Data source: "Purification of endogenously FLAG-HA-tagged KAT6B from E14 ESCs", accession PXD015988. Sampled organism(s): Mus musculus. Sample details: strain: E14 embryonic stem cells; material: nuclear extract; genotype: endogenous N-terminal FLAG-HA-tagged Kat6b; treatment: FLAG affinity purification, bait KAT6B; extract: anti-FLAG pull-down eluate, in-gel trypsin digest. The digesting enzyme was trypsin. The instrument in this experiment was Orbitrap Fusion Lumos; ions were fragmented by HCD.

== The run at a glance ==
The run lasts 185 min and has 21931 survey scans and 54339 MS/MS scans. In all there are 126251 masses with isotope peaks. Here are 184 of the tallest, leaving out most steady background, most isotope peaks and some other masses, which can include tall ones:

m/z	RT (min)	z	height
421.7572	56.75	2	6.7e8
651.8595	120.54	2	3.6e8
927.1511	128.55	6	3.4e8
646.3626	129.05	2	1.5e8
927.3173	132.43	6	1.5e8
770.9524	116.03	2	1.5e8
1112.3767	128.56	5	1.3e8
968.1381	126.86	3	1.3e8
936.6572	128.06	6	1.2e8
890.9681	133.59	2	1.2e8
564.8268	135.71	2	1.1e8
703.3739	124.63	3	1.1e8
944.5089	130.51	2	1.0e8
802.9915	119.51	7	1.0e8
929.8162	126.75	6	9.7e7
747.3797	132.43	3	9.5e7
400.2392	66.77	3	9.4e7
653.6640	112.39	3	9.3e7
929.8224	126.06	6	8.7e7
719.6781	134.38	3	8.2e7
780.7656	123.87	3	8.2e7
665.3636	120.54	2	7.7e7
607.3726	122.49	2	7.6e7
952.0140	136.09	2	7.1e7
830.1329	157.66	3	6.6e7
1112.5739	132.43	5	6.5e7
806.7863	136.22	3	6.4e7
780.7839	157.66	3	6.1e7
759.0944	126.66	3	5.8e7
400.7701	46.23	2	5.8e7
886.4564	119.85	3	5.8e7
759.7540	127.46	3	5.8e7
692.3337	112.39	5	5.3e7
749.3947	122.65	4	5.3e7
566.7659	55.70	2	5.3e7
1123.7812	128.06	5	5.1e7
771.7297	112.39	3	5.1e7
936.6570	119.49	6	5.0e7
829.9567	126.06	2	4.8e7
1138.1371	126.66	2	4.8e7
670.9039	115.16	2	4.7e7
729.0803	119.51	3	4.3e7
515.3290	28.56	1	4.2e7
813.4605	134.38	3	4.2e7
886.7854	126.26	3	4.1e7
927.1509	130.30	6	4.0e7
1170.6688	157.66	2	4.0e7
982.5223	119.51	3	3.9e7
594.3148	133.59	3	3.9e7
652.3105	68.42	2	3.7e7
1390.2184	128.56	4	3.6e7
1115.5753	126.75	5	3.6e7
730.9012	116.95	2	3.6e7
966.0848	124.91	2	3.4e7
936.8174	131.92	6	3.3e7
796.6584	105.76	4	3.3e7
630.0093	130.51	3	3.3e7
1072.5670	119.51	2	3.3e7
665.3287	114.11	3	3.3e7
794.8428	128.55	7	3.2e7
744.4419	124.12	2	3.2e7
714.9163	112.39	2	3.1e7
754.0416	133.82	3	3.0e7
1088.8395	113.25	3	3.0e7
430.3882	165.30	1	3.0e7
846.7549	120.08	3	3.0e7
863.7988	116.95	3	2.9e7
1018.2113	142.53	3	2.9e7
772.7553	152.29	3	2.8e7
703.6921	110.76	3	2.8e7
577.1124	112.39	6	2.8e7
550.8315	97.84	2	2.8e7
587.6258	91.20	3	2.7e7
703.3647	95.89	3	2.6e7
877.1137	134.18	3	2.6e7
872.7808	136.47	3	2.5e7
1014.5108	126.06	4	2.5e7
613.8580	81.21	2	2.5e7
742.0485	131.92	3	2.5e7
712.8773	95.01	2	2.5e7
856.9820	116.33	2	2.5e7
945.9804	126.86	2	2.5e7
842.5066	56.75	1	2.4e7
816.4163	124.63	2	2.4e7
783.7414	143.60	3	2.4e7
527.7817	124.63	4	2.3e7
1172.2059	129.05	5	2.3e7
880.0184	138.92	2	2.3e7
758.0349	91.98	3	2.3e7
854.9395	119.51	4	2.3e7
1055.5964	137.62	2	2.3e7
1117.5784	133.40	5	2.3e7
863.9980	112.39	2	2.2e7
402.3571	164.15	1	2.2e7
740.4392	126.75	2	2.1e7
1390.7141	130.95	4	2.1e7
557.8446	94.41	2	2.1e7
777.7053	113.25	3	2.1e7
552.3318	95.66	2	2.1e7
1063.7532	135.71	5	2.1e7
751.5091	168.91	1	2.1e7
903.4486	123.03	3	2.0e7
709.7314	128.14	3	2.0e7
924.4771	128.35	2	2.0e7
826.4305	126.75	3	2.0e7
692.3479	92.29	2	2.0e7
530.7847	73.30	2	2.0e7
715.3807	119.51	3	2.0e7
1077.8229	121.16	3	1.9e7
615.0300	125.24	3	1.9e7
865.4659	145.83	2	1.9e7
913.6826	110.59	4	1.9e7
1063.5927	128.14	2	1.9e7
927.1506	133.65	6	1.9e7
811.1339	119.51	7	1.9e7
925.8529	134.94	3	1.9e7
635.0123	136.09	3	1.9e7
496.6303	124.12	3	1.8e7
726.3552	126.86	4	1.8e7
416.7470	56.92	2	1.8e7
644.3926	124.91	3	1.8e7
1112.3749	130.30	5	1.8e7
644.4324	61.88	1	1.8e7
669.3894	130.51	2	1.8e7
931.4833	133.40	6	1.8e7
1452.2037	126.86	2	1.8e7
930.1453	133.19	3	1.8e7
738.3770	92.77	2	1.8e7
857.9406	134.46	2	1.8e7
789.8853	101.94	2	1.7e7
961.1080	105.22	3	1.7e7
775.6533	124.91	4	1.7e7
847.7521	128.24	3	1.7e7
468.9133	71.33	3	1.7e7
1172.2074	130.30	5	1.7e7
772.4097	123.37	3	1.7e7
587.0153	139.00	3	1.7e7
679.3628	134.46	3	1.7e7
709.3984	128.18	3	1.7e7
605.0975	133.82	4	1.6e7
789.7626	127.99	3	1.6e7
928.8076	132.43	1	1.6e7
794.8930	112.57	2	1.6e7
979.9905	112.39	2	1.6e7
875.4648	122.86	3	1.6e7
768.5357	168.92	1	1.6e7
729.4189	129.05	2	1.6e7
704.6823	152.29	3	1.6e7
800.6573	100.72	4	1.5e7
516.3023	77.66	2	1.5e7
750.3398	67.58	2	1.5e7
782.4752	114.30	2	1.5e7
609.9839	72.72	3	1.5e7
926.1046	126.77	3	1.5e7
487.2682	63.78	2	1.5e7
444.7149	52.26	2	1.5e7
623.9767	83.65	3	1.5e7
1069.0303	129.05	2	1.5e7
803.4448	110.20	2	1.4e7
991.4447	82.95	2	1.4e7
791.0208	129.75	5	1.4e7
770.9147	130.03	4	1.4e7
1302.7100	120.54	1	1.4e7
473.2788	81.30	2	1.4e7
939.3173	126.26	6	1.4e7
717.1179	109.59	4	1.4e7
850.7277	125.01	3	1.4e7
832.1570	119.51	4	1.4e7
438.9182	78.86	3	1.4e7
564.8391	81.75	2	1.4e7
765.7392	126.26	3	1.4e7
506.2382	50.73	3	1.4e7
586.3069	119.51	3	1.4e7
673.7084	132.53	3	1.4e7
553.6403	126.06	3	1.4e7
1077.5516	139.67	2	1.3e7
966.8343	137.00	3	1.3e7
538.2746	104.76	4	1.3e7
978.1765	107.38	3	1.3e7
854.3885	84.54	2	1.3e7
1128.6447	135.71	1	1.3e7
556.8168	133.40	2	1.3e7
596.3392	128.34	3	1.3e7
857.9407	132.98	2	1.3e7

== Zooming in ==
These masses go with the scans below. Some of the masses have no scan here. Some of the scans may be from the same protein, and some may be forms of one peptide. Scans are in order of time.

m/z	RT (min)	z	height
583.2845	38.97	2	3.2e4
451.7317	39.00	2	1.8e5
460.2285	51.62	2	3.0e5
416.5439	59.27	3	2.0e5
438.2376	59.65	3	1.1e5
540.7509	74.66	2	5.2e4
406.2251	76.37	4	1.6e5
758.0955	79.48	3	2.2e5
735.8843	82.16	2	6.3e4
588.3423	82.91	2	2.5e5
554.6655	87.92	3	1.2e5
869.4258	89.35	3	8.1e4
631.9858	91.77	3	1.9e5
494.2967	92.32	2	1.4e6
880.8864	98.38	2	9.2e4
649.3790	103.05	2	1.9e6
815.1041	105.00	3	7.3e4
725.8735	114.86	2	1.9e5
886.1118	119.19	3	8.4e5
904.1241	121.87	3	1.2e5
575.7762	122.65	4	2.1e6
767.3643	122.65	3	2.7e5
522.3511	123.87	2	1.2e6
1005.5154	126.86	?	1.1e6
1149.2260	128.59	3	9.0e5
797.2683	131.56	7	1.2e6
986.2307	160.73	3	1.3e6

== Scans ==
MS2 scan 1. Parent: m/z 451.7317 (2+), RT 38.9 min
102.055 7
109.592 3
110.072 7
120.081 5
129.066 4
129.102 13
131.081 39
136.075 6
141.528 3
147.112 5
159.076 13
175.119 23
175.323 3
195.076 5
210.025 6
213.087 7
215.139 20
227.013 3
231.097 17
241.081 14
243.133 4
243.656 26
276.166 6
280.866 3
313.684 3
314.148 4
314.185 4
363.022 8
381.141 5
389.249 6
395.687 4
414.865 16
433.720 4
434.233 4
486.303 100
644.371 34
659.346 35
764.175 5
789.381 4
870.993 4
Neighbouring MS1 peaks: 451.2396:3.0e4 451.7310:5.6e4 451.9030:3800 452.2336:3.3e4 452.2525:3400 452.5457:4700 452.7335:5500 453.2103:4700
Shortlist:
#1 EEGTPLTR (very high, 99%)
Marked peaks: 175.12: y_1; 276.17: y_2; 389.25: y_3; 486.30: y_4; 243.66: y_4(2+); 644.37: y_6; 313.68: y_6-H2O(2+); 241.08: b_2-H2O; 102.06: a_1; 231.10: a_2; 131.08: GT-CO internal; 159.08: GT internal; 215.14: LT internal

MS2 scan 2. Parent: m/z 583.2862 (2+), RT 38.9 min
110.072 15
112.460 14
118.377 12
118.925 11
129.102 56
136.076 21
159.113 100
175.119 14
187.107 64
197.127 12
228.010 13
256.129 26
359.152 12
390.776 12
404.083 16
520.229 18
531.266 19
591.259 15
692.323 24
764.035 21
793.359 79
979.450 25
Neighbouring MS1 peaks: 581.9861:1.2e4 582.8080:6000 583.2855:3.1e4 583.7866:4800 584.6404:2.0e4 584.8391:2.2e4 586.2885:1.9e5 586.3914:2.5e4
Shortlist:
#1 SVSVTTAGQC[Carbamidomethyl]R (very high, 99%)
Marked peaks: 175.12: y_1; 520.23: y_4; 591.26: y_5; 793.36: y_7; 187.11: b_2; 256.13: b_3-H2O; 159.11: a_2

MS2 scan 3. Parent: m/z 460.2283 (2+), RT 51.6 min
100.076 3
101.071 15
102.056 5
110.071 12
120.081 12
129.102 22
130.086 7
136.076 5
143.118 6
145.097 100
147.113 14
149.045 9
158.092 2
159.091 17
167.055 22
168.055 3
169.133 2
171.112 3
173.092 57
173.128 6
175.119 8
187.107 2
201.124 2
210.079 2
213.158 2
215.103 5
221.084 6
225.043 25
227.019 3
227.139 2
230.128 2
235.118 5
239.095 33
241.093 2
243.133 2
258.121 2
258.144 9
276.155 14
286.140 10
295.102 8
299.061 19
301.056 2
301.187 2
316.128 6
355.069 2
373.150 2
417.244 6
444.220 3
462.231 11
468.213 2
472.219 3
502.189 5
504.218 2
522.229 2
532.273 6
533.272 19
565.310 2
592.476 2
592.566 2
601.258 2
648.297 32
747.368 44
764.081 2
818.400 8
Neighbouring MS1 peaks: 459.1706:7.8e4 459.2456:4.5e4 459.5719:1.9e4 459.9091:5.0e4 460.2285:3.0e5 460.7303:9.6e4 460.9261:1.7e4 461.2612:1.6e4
Shortlist:
#1 TAVDAWEK (very high, 99%)
Marked peaks: 147.11: y_1; 276.16: y_2; 462.23: y_3; 533.27: y_4; 648.30: y_5; 747.37: y_6; 818.40: y_7; 173.09: b_2; 129.10: y_1-H2O; 130.09: y_1-NH3; 258.14: y_2-H2O; 444.22: y_3-H2O; 145.10: a_2; 143.12: AV-CO internal; 171.11: AV internal; 187.11: VD-CO internal; 215.10: VD internal; 230.13: AW-CO internal; 258.12: AW internal; 286.14: AVD internal; 316.13: WE internal; 373.15: DAW internal; 472.22: VDAW internal; 502.19: DAWE internal; 102.06: imm. E; 159.09: imm. W

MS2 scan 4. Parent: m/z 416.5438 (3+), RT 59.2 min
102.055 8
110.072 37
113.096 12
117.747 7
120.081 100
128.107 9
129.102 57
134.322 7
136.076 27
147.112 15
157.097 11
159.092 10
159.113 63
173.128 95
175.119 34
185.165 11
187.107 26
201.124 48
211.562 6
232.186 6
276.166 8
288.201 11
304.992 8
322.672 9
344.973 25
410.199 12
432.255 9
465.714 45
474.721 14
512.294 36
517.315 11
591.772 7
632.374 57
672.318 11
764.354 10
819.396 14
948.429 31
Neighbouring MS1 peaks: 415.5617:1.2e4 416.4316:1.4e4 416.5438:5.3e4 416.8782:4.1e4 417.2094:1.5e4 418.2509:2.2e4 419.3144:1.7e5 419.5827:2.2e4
Shortlist:
#1 ISVEFC[Carbamidomethyl]HVTR (very high, 99%)
Marked peaks: 175.12: y_1; 276.17: y_2; 512.29: y_4; 672.32: y_5; 819.40: y_6; 410.20: y_6(2+); 948.43: y_7; 474.72: y_7(2+); 201.12: b_2; 465.71: y_7-H2O(2+); 173.13: a_2; 159.11: SV-CO internal; 187.11: SV internal; 102.06: imm. E; 110.07: imm. H; 120.08: imm. F

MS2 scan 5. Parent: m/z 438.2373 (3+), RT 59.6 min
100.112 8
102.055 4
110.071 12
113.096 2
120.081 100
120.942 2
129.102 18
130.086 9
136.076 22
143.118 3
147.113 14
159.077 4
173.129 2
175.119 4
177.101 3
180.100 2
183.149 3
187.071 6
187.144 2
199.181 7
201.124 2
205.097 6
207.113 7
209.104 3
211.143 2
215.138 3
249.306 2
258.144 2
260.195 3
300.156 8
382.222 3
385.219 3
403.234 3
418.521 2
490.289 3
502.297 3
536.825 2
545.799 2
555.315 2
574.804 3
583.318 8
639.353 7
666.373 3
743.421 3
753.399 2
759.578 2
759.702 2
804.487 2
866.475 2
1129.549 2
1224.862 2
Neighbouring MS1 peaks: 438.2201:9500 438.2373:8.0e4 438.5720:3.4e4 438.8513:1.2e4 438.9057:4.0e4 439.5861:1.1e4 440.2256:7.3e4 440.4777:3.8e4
Shortlist:
#1 FGELLNHVQQK (very high, 99%)
Marked peaks: 147.11: y_1; 403.23: y_3; 502.30: y_4; 639.35: y_5; 753.40: y_6; 866.48: y_7; 490.29: y_8(2+); 583.32: y_10(2+); 205.10: b_2; 129.10: y_1-H2O; 130.09: y_1-NH3; 258.14: y_2-NH3; 385.22: y_3-H2O; 545.80: y_9-H2O(2+); 574.80: b_10-H2O(2+); 177.10: a_2; 159.08: GE-CO internal; 187.07: GE internal; 300.16: GEL internal; 102.06: imm. E; 110.07: imm. H; 120.08: imm. F

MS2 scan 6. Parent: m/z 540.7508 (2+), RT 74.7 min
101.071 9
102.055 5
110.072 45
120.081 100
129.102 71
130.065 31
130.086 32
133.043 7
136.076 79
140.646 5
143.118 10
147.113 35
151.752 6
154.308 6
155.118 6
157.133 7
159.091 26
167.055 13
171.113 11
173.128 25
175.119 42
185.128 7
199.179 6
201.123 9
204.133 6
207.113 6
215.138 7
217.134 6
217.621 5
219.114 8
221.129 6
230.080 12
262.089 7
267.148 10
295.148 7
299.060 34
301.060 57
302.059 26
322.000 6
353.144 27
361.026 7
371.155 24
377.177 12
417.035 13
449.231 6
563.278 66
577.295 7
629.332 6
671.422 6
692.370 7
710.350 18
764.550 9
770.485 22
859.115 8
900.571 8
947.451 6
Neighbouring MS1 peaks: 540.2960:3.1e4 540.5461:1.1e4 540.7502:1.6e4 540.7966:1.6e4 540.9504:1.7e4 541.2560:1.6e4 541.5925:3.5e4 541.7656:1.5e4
Shortlist:
#1 [Gln->pyro-Glu]-QSATFSVSDR (high, 90%)
Marked peaks: 175.12: y_1; 377.18: y_3; 563.28: y_5; 710.35: y_6; 371.16: b_4; 353.14: b_4-H2O; 101.07: imm. Q; 120.08: imm. F

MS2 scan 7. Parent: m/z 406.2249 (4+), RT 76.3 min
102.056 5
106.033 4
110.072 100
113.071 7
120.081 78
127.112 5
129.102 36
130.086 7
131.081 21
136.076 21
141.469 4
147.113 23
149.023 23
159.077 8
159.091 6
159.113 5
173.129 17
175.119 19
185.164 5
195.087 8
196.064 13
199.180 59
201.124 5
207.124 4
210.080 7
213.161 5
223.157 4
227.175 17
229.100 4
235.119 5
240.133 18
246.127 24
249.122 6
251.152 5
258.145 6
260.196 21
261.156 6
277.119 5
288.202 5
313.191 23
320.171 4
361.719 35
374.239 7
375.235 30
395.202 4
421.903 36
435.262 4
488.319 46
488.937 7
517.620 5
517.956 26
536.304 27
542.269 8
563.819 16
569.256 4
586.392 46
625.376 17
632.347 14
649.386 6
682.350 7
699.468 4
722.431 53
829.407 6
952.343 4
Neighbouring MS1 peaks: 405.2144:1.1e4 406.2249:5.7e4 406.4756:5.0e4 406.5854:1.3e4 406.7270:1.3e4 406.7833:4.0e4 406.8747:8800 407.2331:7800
Shortlist:
#1 ASSLHGSLFPHLSLR (very high, 99%)
Marked peaks: 175.12: y_1; 288.20: y_2; 375.24: y_3; 488.32: y_4; 625.38: y_5; 313.19: y_5(2+); 722.43: y_6; 361.72: y_6(2+); 563.82: y_10(2+); 632.35: y_11(2+); 421.90: y_11(3+); 517.62: y_14(3+); 159.08: b_2; 131.08: a_2; 173.13: SL-CO internal; 195.09: HG internal; 201.12: SL internal; 207.12: PH-CO internal; 223.16: LH-CO internal; 235.12: PH internal; 240.13: GSL-H2O internal; 251.15: LH internal; 258.15: GSL internal; 395.20: SLHG internal; 110.07: imm. H; 120.08: imm. F

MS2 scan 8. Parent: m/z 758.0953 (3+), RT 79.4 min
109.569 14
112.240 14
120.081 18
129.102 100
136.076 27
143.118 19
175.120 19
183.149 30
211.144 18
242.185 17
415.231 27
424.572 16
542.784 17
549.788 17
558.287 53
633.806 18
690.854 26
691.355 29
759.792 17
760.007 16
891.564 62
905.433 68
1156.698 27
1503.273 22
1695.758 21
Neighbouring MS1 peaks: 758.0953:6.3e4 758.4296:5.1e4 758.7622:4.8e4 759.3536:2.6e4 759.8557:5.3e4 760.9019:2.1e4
Shortlist:
#1 LKPAPSALLPPAPISGQSPSSQK via the M+1 peak (low, 60%)
Marked peaks: 905.43: y_9; 558.29: y_11(2+); 690.85: y_14(2+); 242.19: b_2; 891.56: b_9; 1156.70: b_12; 129.10: y_1-H2O; 633.81: y_13-NH3(2+); 691.36: y_14(2+) 13C

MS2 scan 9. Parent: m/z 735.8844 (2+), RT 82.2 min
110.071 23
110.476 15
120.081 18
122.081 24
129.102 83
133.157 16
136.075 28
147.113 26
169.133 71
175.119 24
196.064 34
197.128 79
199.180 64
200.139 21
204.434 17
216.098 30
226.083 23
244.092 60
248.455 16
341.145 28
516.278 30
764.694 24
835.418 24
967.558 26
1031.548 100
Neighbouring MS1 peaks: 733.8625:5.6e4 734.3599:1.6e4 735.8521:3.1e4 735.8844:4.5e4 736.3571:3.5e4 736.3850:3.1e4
Shortlist:
#1 NEPVPVTLAM[Oxidation]VER (high, 90%)
Marked peaks: 175.12: y_1; 835.42: y_7; 1031.55: y_9; 516.28: y_9(2+); 244.09: b_2; 341.15: b_3; 967.56: y_9-CH4SO; 226.08: b_2-H2O; 216.10: a_2

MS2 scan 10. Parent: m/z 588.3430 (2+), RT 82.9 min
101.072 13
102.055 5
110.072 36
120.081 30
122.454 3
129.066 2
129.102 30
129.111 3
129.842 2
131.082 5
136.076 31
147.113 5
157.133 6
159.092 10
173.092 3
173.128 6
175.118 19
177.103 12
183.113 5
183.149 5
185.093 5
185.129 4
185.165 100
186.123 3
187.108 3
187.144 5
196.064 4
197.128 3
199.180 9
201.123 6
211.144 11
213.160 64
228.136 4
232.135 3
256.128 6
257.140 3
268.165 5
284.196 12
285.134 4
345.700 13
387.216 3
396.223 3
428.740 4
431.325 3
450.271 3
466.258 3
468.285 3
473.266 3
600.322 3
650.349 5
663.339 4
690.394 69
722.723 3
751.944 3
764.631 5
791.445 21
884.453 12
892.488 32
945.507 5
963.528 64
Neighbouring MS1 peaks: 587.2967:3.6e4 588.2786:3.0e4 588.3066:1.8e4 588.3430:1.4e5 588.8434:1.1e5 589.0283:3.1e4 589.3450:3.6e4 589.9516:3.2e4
Shortlist:
#1 VLATTPSAIFR (very high, 99%)
Marked peaks: 175.12: y_1; 690.39: y_6; 345.70: y_6(2+); 791.45: y_7; 396.22: y_7(2+); 892.49: y_8; 963.53: y_9; 213.16: b_2; 284.20: b_3; 387.22: y_7-H2O(2+); 945.51: y_9-H2O; 473.27: y_9-H2O(2+); 468.29: b_5-H2O; 185.17: a_2; 157.13: LA-CO internal; 173.09: AT internal; 185.09: PS internal; 185.13: LA internal; 256.13: PSA internal; 120.08: imm. F

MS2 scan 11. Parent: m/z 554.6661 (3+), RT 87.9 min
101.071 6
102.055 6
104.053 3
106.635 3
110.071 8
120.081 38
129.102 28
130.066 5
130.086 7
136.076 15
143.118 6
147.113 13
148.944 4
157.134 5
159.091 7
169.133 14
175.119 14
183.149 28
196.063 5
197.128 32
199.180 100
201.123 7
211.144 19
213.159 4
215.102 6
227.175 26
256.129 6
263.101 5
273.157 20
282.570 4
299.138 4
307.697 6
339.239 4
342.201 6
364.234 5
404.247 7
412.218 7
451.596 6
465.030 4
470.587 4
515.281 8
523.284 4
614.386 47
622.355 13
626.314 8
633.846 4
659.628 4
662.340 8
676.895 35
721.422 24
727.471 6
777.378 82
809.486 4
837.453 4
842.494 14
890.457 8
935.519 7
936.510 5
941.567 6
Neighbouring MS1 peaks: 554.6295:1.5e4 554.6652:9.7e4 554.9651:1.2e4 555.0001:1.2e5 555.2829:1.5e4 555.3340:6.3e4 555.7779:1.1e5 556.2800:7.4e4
Shortlist:
#1 VPLPSAGVVDIPIKEK (very high, 99%)
Marked peaks: 147.11: y_1; 404.25: y_3; 614.39: y_5; 307.70: y_5(2+); 727.47: y_6; 364.23: y_6(2+); 842.49: y_7; 941.57: y_8; 676.90: y_13(2+); 451.60: y_13(3+); 197.13: b_2; 622.36: b_7; 721.42: b_8; 935.52: b_10; 129.10: y_1-H2O; 130.09: y_1-NH3; 130.07: y_2-NH3(2+); 169.13: a_2; 256.13: PSA internal; 339.24: PIK internal; 412.22: PSAGV internal; 523.28: PLPSAG internal; 102.06: imm. E

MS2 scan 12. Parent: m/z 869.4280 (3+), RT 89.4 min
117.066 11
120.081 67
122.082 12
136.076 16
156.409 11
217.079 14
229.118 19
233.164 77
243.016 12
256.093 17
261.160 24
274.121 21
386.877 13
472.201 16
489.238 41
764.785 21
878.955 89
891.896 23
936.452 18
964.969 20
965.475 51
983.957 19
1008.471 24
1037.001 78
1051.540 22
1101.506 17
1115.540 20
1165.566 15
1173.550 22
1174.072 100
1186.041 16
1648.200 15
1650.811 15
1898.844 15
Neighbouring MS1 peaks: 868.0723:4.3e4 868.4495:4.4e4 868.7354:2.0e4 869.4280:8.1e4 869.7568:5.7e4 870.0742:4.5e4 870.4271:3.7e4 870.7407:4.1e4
Shortlist:
#1 FLGSEGSGN[Deamidated]GQFLRPQGVAVDQEGR (low, 60%)
Marked peaks: 489.24: y_4; 878.96: y_16(2+); 964.97: y_18(2+); 1037.00: y_20(2+); 1173.55: y_23(2+); 261.16: b_2; 233.16: a_2; 217.08: SE internal; 472.20: VDQE internal; 120.08: imm. F

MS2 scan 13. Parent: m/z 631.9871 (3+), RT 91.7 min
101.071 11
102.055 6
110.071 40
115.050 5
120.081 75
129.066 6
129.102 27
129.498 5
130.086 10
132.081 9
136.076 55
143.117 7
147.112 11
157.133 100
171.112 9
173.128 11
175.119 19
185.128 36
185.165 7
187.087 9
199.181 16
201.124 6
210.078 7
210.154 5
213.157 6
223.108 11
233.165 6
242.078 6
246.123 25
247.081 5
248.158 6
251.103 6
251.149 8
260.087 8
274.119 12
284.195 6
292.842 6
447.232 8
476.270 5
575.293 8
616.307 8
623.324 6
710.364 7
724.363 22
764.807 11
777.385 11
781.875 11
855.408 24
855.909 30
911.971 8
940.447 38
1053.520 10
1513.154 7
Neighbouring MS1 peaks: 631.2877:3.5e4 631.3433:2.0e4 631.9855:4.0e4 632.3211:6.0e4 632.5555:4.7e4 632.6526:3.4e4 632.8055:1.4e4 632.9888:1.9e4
Shortlist:
#1 ALFDGLSHIYTTQGQSR (very high, 99%)
Marked peaks: 175.12: y_1; 575.29: y_5; 777.39: y_7; 940.45: y_8; 1053.52: y_9; 781.88: y_14(2+); 855.41: y_15(2+); 911.97: y_16(2+); 185.13: b_2; 447.23: b_4; 724.36: b_13(2+); 157.13: a_2; 143.12: GL-CO internal; 171.11: GL internal; 173.13: LS-CO internal; 201.12: LS internal; 251.15: HI internal; 101.07: imm. Q; 110.07: imm. H; 120.08: imm. F; 136.08: imm. Y; 855.91: y_15(2+) 13C

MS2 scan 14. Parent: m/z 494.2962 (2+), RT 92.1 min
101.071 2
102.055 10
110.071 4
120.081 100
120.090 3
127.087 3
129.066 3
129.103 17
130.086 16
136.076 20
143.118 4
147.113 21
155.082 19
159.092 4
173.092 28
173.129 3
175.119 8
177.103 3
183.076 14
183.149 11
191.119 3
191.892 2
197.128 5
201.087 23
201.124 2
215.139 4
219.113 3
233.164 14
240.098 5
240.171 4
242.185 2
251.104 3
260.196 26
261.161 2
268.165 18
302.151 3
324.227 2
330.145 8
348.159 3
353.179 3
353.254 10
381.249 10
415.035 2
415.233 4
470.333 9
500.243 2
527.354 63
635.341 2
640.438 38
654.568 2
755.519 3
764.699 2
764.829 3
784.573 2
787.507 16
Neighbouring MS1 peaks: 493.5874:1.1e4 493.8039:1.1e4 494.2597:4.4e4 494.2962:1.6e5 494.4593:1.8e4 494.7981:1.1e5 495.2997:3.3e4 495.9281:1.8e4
Shortlist:
#1 EAFLGPILK (very high, 99%)
Marked peaks: 147.11: y_1; 260.20: y_2; 470.33: y_4; 527.35: y_5; 640.44: y_6; 787.51: y_7; 201.09: b_2; 348.16: b_3; 129.10: y_1-H2O; 130.09: y_1-NH3; 242.19: y_2-H2O; 183.08: b_2-H2O; 330.15: b_3-H2O; 102.06: a_1; 173.09: a_2; 127.09: GP-CO internal; 155.08: GP internal; 191.12: AF-CO internal; 219.11: AF internal; 233.16: FL-CO internal; 261.16: FL internal; 268.17: LGP internal; 324.23: PIL internal; 381.25: LGPI internal; 415.23: FLGP internal; 120.08: imm. F

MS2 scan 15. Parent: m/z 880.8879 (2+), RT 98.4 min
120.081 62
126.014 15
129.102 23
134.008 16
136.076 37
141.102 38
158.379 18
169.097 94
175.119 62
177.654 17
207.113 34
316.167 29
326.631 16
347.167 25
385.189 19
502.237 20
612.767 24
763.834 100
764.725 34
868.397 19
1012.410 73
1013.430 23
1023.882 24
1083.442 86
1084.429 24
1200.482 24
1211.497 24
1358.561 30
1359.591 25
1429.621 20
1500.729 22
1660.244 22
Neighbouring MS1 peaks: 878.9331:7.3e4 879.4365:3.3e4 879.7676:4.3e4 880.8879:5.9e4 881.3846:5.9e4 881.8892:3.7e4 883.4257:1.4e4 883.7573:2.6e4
Shortlist:
#1 SFPAFQAFC[Carbamidomethyl]ETQGDR (very high, 99%)
Marked peaks: 175.12: y_1; 347.17: y_3; 1012.41: y_8; 1083.44: y_9; 1211.50: y_10; 1358.56: y_11; 1429.62: y_12; 763.83: y_13(2+); 385.19: b_4-H2O; 207.11: a_2; 141.10: PA-CO internal; 169.10: PA internal; 316.17: FPA internal; 120.08: imm. F

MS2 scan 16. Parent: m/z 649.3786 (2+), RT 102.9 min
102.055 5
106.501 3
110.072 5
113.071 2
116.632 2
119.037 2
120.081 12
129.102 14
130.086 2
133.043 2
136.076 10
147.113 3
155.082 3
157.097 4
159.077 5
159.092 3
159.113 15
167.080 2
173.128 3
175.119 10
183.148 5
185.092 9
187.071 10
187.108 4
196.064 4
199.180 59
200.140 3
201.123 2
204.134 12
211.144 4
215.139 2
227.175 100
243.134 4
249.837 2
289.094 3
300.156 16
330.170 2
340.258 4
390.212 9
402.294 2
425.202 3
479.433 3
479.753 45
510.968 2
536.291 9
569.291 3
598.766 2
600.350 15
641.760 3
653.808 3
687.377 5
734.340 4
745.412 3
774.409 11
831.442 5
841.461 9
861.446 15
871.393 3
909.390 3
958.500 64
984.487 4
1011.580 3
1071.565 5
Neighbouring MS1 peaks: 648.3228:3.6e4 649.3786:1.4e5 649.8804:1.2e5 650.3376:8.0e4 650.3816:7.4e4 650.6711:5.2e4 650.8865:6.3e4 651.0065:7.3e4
Shortlist:
#1 LLLPSSSPLWGK (very high, 99%)
Marked peaks: 147.11: y_1; 204.13: y_2; 390.21: y_3; 600.35: y_5; 687.38: y_6; 774.41: y_7; 861.45: y_8; 958.50: y_9; 479.75: y_9(2+); 536.29: y_10(2+); 227.18: b_2; 340.26: b_3; 129.10: y_1-H2O; 130.09: y_1-NH3; 187.11: y_2-NH3; 199.18: a_2; 157.10: PS-CO internal; 167.08: PS-H2O internal; 183.15: LP-CO internal; 185.09: PS internal; 211.14: LP internal; 569.29: PSSSPL internal; 159.09: imm. W

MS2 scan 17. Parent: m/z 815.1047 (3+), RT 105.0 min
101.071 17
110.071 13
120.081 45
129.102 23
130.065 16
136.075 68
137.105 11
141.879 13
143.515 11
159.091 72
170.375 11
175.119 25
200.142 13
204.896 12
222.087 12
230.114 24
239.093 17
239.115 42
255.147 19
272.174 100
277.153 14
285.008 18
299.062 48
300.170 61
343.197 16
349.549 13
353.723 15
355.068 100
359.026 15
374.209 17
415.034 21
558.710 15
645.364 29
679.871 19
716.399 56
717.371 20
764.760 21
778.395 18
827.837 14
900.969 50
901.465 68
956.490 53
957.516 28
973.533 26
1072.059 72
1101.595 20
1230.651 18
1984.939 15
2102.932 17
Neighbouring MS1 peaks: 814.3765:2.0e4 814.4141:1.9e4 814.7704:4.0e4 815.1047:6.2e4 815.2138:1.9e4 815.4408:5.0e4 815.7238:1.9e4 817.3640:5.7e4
Shortlist:
#1 WLTQIAELEKEQGSLATVAAQR via the M+1 peak (very high, 99%)
Marked peaks: 175.12: y_1; 374.21: y_3; 645.36: y_6; 716.40: y_7; 973.53: y_10; 1101.60: y_11; 1230.65: y_12; 679.87: y_13(2+); 900.97: y_17(2+); 957.52: y_18(2+); 1072.06: y_20(2+); 300.17: b_2; 272.17: a_2; 230.11: TQ internal; 343.20: LTQ internal; 101.07: imm. Q; 159.09: imm. W; 901.47: y_17(2+) 13C

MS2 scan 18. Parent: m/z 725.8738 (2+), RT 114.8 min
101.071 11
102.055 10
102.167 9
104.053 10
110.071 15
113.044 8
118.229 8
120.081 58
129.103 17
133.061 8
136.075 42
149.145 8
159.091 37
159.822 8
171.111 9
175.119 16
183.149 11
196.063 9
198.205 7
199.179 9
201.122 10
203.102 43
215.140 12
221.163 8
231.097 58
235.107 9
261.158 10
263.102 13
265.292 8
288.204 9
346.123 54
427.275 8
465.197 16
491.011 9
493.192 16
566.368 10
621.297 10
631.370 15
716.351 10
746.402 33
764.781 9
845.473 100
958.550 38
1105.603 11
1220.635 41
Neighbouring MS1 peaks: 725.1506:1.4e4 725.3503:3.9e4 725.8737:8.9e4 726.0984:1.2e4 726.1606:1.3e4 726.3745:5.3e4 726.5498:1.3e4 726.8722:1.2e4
Shortlist:
#1 TEDFIVDTLELR (very high, 99%)
Marked peaks: 175.12: y_1; 288.20: y_2; 631.37: y_5; 746.40: y_6; 845.47: y_7; 958.55: y_8; 1220.64: y_10; 231.10: b_2; 346.12: b_3; 493.19: b_4; 203.10: a_2; 465.20: a_4; 215.14: TL internal; 235.11: DF-CO internal; 261.16: FI internal; 263.10: DF internal; 102.06: imm. E; 120.08: imm. F

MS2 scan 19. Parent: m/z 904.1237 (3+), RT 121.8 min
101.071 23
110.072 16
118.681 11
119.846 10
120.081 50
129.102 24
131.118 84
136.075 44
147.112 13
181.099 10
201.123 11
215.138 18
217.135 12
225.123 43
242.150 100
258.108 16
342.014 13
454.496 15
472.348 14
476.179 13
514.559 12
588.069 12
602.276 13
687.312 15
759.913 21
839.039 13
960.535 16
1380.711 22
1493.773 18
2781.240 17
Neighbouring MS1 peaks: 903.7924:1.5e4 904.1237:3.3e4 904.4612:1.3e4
Shortlist:
#1 IQSDC[Carbamidomethyl]IQEQLLDSAFSTHYLVLK via the M+2 peak (high, 85%)
Marked peaks: 147.11: y_1; 472.35: y_4; 1380.71: y_12; 242.15: b_2; 129.10: y_1-H2O; 225.12: b_2-NH3; 258.11: QE internal; 476.18: SDC[Carbamidomethyl]I internal; 101.07: imm. Q; 110.07: imm. H; 120.08: imm. F; 136.08: imm. Y

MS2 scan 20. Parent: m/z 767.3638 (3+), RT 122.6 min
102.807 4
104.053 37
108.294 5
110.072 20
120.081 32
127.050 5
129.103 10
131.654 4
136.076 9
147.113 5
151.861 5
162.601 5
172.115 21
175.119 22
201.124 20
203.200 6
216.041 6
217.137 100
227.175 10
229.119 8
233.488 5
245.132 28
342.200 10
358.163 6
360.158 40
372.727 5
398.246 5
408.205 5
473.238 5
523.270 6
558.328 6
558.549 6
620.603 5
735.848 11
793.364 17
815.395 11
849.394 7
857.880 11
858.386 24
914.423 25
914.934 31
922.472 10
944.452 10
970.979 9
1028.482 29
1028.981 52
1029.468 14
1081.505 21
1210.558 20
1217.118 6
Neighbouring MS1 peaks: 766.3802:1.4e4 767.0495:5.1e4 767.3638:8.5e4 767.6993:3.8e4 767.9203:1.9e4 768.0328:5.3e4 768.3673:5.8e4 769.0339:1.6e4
Shortlist:
#1 MLDLLEDFLEHEGYKYER (very high, 99%)
Marked peaks: 175.12: y_1; 815.40: y_6; 408.21: y_6(2+); 944.45: y_7; 1081.51: y_8; 1210.56: y_9; 735.85: y_11(2+); 793.36: y_12(2+); 857.88: y_13(2+); 914.42: y_14(2+); 970.98: y_15(2+); 1028.48: y_16(2+); 245.13: b_2; 360.16: b_3; 473.24: b_4; 217.14: a_2; 201.12: LD-CO internal; 227.18: LL internal; 229.12: LD internal; 342.20: LDL internal; 358.16: LED internal; 104.05: imm. M; 110.07: imm. H; 120.08: imm. F; 136.08: imm. Y; 1028.98: y_16(2+) 13C

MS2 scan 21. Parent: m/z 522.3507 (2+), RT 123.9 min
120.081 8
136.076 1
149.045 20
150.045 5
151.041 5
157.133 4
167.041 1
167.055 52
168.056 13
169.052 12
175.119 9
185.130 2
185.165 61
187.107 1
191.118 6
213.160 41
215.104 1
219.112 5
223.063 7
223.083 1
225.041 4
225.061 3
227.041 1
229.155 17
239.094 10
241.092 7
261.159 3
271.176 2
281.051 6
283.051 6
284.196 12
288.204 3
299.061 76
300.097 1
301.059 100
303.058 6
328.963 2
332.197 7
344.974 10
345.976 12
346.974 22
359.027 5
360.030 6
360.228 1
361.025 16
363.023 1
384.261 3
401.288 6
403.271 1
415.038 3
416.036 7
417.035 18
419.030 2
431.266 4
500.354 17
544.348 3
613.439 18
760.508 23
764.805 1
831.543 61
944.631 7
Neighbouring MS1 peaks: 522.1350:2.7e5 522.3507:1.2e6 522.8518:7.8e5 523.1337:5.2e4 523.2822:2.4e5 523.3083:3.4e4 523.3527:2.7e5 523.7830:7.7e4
Shortlist:
#1 VLAFLVLIR (very high, 99%)
Marked peaks: 175.12: y_1; 288.20: y_2; 401.29: y_3; 500.35: y_4; 613.44: y_5; 760.51: y_6; 831.54: y_7; 944.63: y_8; 213.16: b_2; 284.20: b_3; 431.27: b_4; 544.35: b_5; 271.18: y_2-NH3; 384.26: y_3-NH3; 185.17: a_2; 403.27: a_4; 332.20: LAF internal; 360.23: FLV internal; 120.08: imm. F

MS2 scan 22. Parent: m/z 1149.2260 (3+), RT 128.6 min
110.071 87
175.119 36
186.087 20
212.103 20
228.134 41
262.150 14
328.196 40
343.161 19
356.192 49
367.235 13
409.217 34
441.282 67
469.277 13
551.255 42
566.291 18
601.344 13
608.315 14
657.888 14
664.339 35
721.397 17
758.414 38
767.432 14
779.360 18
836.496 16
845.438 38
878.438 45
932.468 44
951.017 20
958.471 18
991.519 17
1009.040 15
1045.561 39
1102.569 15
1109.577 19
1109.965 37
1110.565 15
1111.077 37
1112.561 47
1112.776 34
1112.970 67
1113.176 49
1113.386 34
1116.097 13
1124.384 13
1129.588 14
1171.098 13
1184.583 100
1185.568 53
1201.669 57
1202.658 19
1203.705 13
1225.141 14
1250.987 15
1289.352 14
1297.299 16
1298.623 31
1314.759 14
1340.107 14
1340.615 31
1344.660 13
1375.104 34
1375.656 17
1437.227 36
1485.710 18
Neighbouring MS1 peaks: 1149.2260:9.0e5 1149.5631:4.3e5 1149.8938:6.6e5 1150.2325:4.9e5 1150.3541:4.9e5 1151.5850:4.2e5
Shortlist:
#1 AGGLGINLATADTVIIYDSDWN[Deamidated]PHNDIQAFSR (very low, 25%)
#2 AGGLGINLATADTVIIYDSDWNPHN[Deamidated]DIQAFSR (very low, 15%)
Too few site-determining ions to place the modification firmly.
Marked peaks for the leading candidate: 175.12: y_1; 262.15: y_2; 409.22: y_3; 608.32: y_5; 721.40: y_6; 1184.58: y_10; 1340.11: y_23(2+); 1375.66: y_24(2+); 186.09: b_3; 356.19: b_5; 469.28: b_6; 767.43: b_9; 932.47: y_8-H2O; 566.29: b_7-NH3; 328.20: a_5; 441.28: a_6; 228.13: GGL internal; 343.16: NDI internal; 110.07: imm. H; 1340.62: y_23(2+) 13C

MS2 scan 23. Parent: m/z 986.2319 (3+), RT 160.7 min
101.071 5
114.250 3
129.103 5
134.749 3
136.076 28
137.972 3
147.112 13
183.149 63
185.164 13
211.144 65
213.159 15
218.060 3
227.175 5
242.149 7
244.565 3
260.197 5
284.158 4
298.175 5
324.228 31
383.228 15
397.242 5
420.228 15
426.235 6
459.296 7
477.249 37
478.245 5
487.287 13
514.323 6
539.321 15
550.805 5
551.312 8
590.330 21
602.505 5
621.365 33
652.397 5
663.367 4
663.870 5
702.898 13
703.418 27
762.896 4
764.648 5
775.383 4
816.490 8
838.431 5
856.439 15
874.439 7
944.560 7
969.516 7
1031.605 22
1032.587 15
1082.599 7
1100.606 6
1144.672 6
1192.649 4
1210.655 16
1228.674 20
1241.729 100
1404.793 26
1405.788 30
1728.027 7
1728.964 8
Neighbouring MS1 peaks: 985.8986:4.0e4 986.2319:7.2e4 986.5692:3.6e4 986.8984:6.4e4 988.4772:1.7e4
Shortlist:
#1 VLSTLGSSEILQPLLYPLSQIIIGC[Carbamidomethyl]IK via the M+1 peak (very high, 99%)
Marked peaks: 147.11: y_1; 260.20: y_2; 420.23: y_3; 477.25: y_4; 590.33: y_5; 703.42: y_6; 816.49: y_7; 944.56: y_8; 1031.61: y_9; 1144.67: y_10; 1241.73: y_11; 621.37: y_11(2+); 1404.79: y_12; 702.90: y_12(2+); 1728.03: y_15; 213.16: b_2; 514.32: b_5; 874.44: b_9; 1100.61: b_11; 1228.67: b_12; 129.10: y_1-H2O; 383.23: b_4-H2O; 856.44: b_9-H2O; 969.52: b_10-H2O; 1082.60: b_11-H2O; 1210.66: b_12-H2O; 185.16: a_2; 183.15: PL-CO internal; 211.14: PL internal; 218.06: GC[Carbamidomethyl] internal; 227.18: IL internal; 242.15: LQ internal; 298.18: PLS internal; 324.23: PLL internal; 426.24: PLSQ internal; 487.29: PLLY internal; 539.32: PLSQI internal; 652.40: PLSQII internal; 101.07: imm. Q; 136.08: imm. Y; 1405.79: y_12 13C

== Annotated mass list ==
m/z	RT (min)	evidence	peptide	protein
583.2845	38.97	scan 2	SVSVTTAGQC[Carbamidomethyl]R	Hip1
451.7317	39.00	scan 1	EEGTPLTR	Noc2l
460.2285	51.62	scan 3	TAVDAWEK	Noc2l
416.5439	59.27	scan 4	ISVEFC[Carbamidomethyl]HVTR	Vps53
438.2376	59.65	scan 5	FGELLNHVQQK	Qser1
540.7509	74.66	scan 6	[Gln->pyro-Glu]-QSATFSVSDR	Noc2l
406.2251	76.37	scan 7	ASSLHGSLFPHLSLR	Aaas
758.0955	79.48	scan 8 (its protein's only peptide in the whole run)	LKPAPSALLPPAPISGQSPSSQK via the M+1 peak (uncertain)	Kat6b, if the peptide is right (rests on one peptide)
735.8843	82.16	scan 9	NEPVPVTLAM[Oxidation]VER	Noc2l
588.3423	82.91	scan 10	VLATTPSAIFR	a variant or close relative of Aaas
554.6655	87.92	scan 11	VPLPSAGVVDIPIKEK	Rpusd4
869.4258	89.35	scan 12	FLGSEGSGN[Deamidated]GQFLRPQGVAVDQEGR (uncertain)	Trim71, if the peptide is right
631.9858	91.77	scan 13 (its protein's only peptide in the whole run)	ALFDGLSHIYTTQGQSR	Kat6b (rests on one peptide)
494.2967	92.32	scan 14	EAFLGPILK	Noc2l
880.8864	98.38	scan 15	SFPAFQAFC[Carbamidomethyl]ETQGDR	Exosc10
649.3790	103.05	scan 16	LLLPSSSPLWGK	Noc2l
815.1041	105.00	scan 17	WLTQIAELEKEQGSLATVAAQR via the M+1 peak	Hip1
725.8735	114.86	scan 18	TEDFIVDTLELR	Exosc10
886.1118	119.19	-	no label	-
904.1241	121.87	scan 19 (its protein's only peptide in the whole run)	IQSDC[Carbamidomethyl]IQEQLLDSAFSTHYLVLK via the M+2 peak	Fancd2 (rests on one peptide)
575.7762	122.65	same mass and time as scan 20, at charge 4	MLDLLEDFLEHEGYKYER	Chd4
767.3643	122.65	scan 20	MLDLLEDFLEHEGYKYER	Chd4
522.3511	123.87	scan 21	VLAFLVLIR	Noc2l
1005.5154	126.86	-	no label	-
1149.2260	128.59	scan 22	AGGLGINLATADTVIIYDSDWN[Deamidated]PHNDIQAFSR (only a guess)	Chd4 (or a close relative), if the peptide is right
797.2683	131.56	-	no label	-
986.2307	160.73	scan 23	VLSTLGSSEILQPLLYPLSQIIIGC[Carbamidomethyl]IK via the M+1 peak	Noc2l

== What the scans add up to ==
- Scans 1, 3, 6, 9, 14, 16, 21 and 23: 8 peptides of Nucleolar complex protein 2 homolog (Noc2l, Q9WV70). These scans cover residues 145-157, 235-246, 312-320, 327-335, 419-445, 590-607 and 611-618 of its 747 residues.
- Scans 2 and 17: 2 peptides of Huntingtin-interacting protein 1 (Hip1, Q8VD75). These scans cover residues 211-221 and 558-579 of its 1029 residues.
- Scans 7 and 10: 2 peptides of Aladin (Aaas, P58742) or of its close relatives.
- Scans 15 and 18: 2 peptides of Exosome complex component 10 (Exosc10, P56960). These scans cover residues 65-79 and 335-346 of its 887 residues.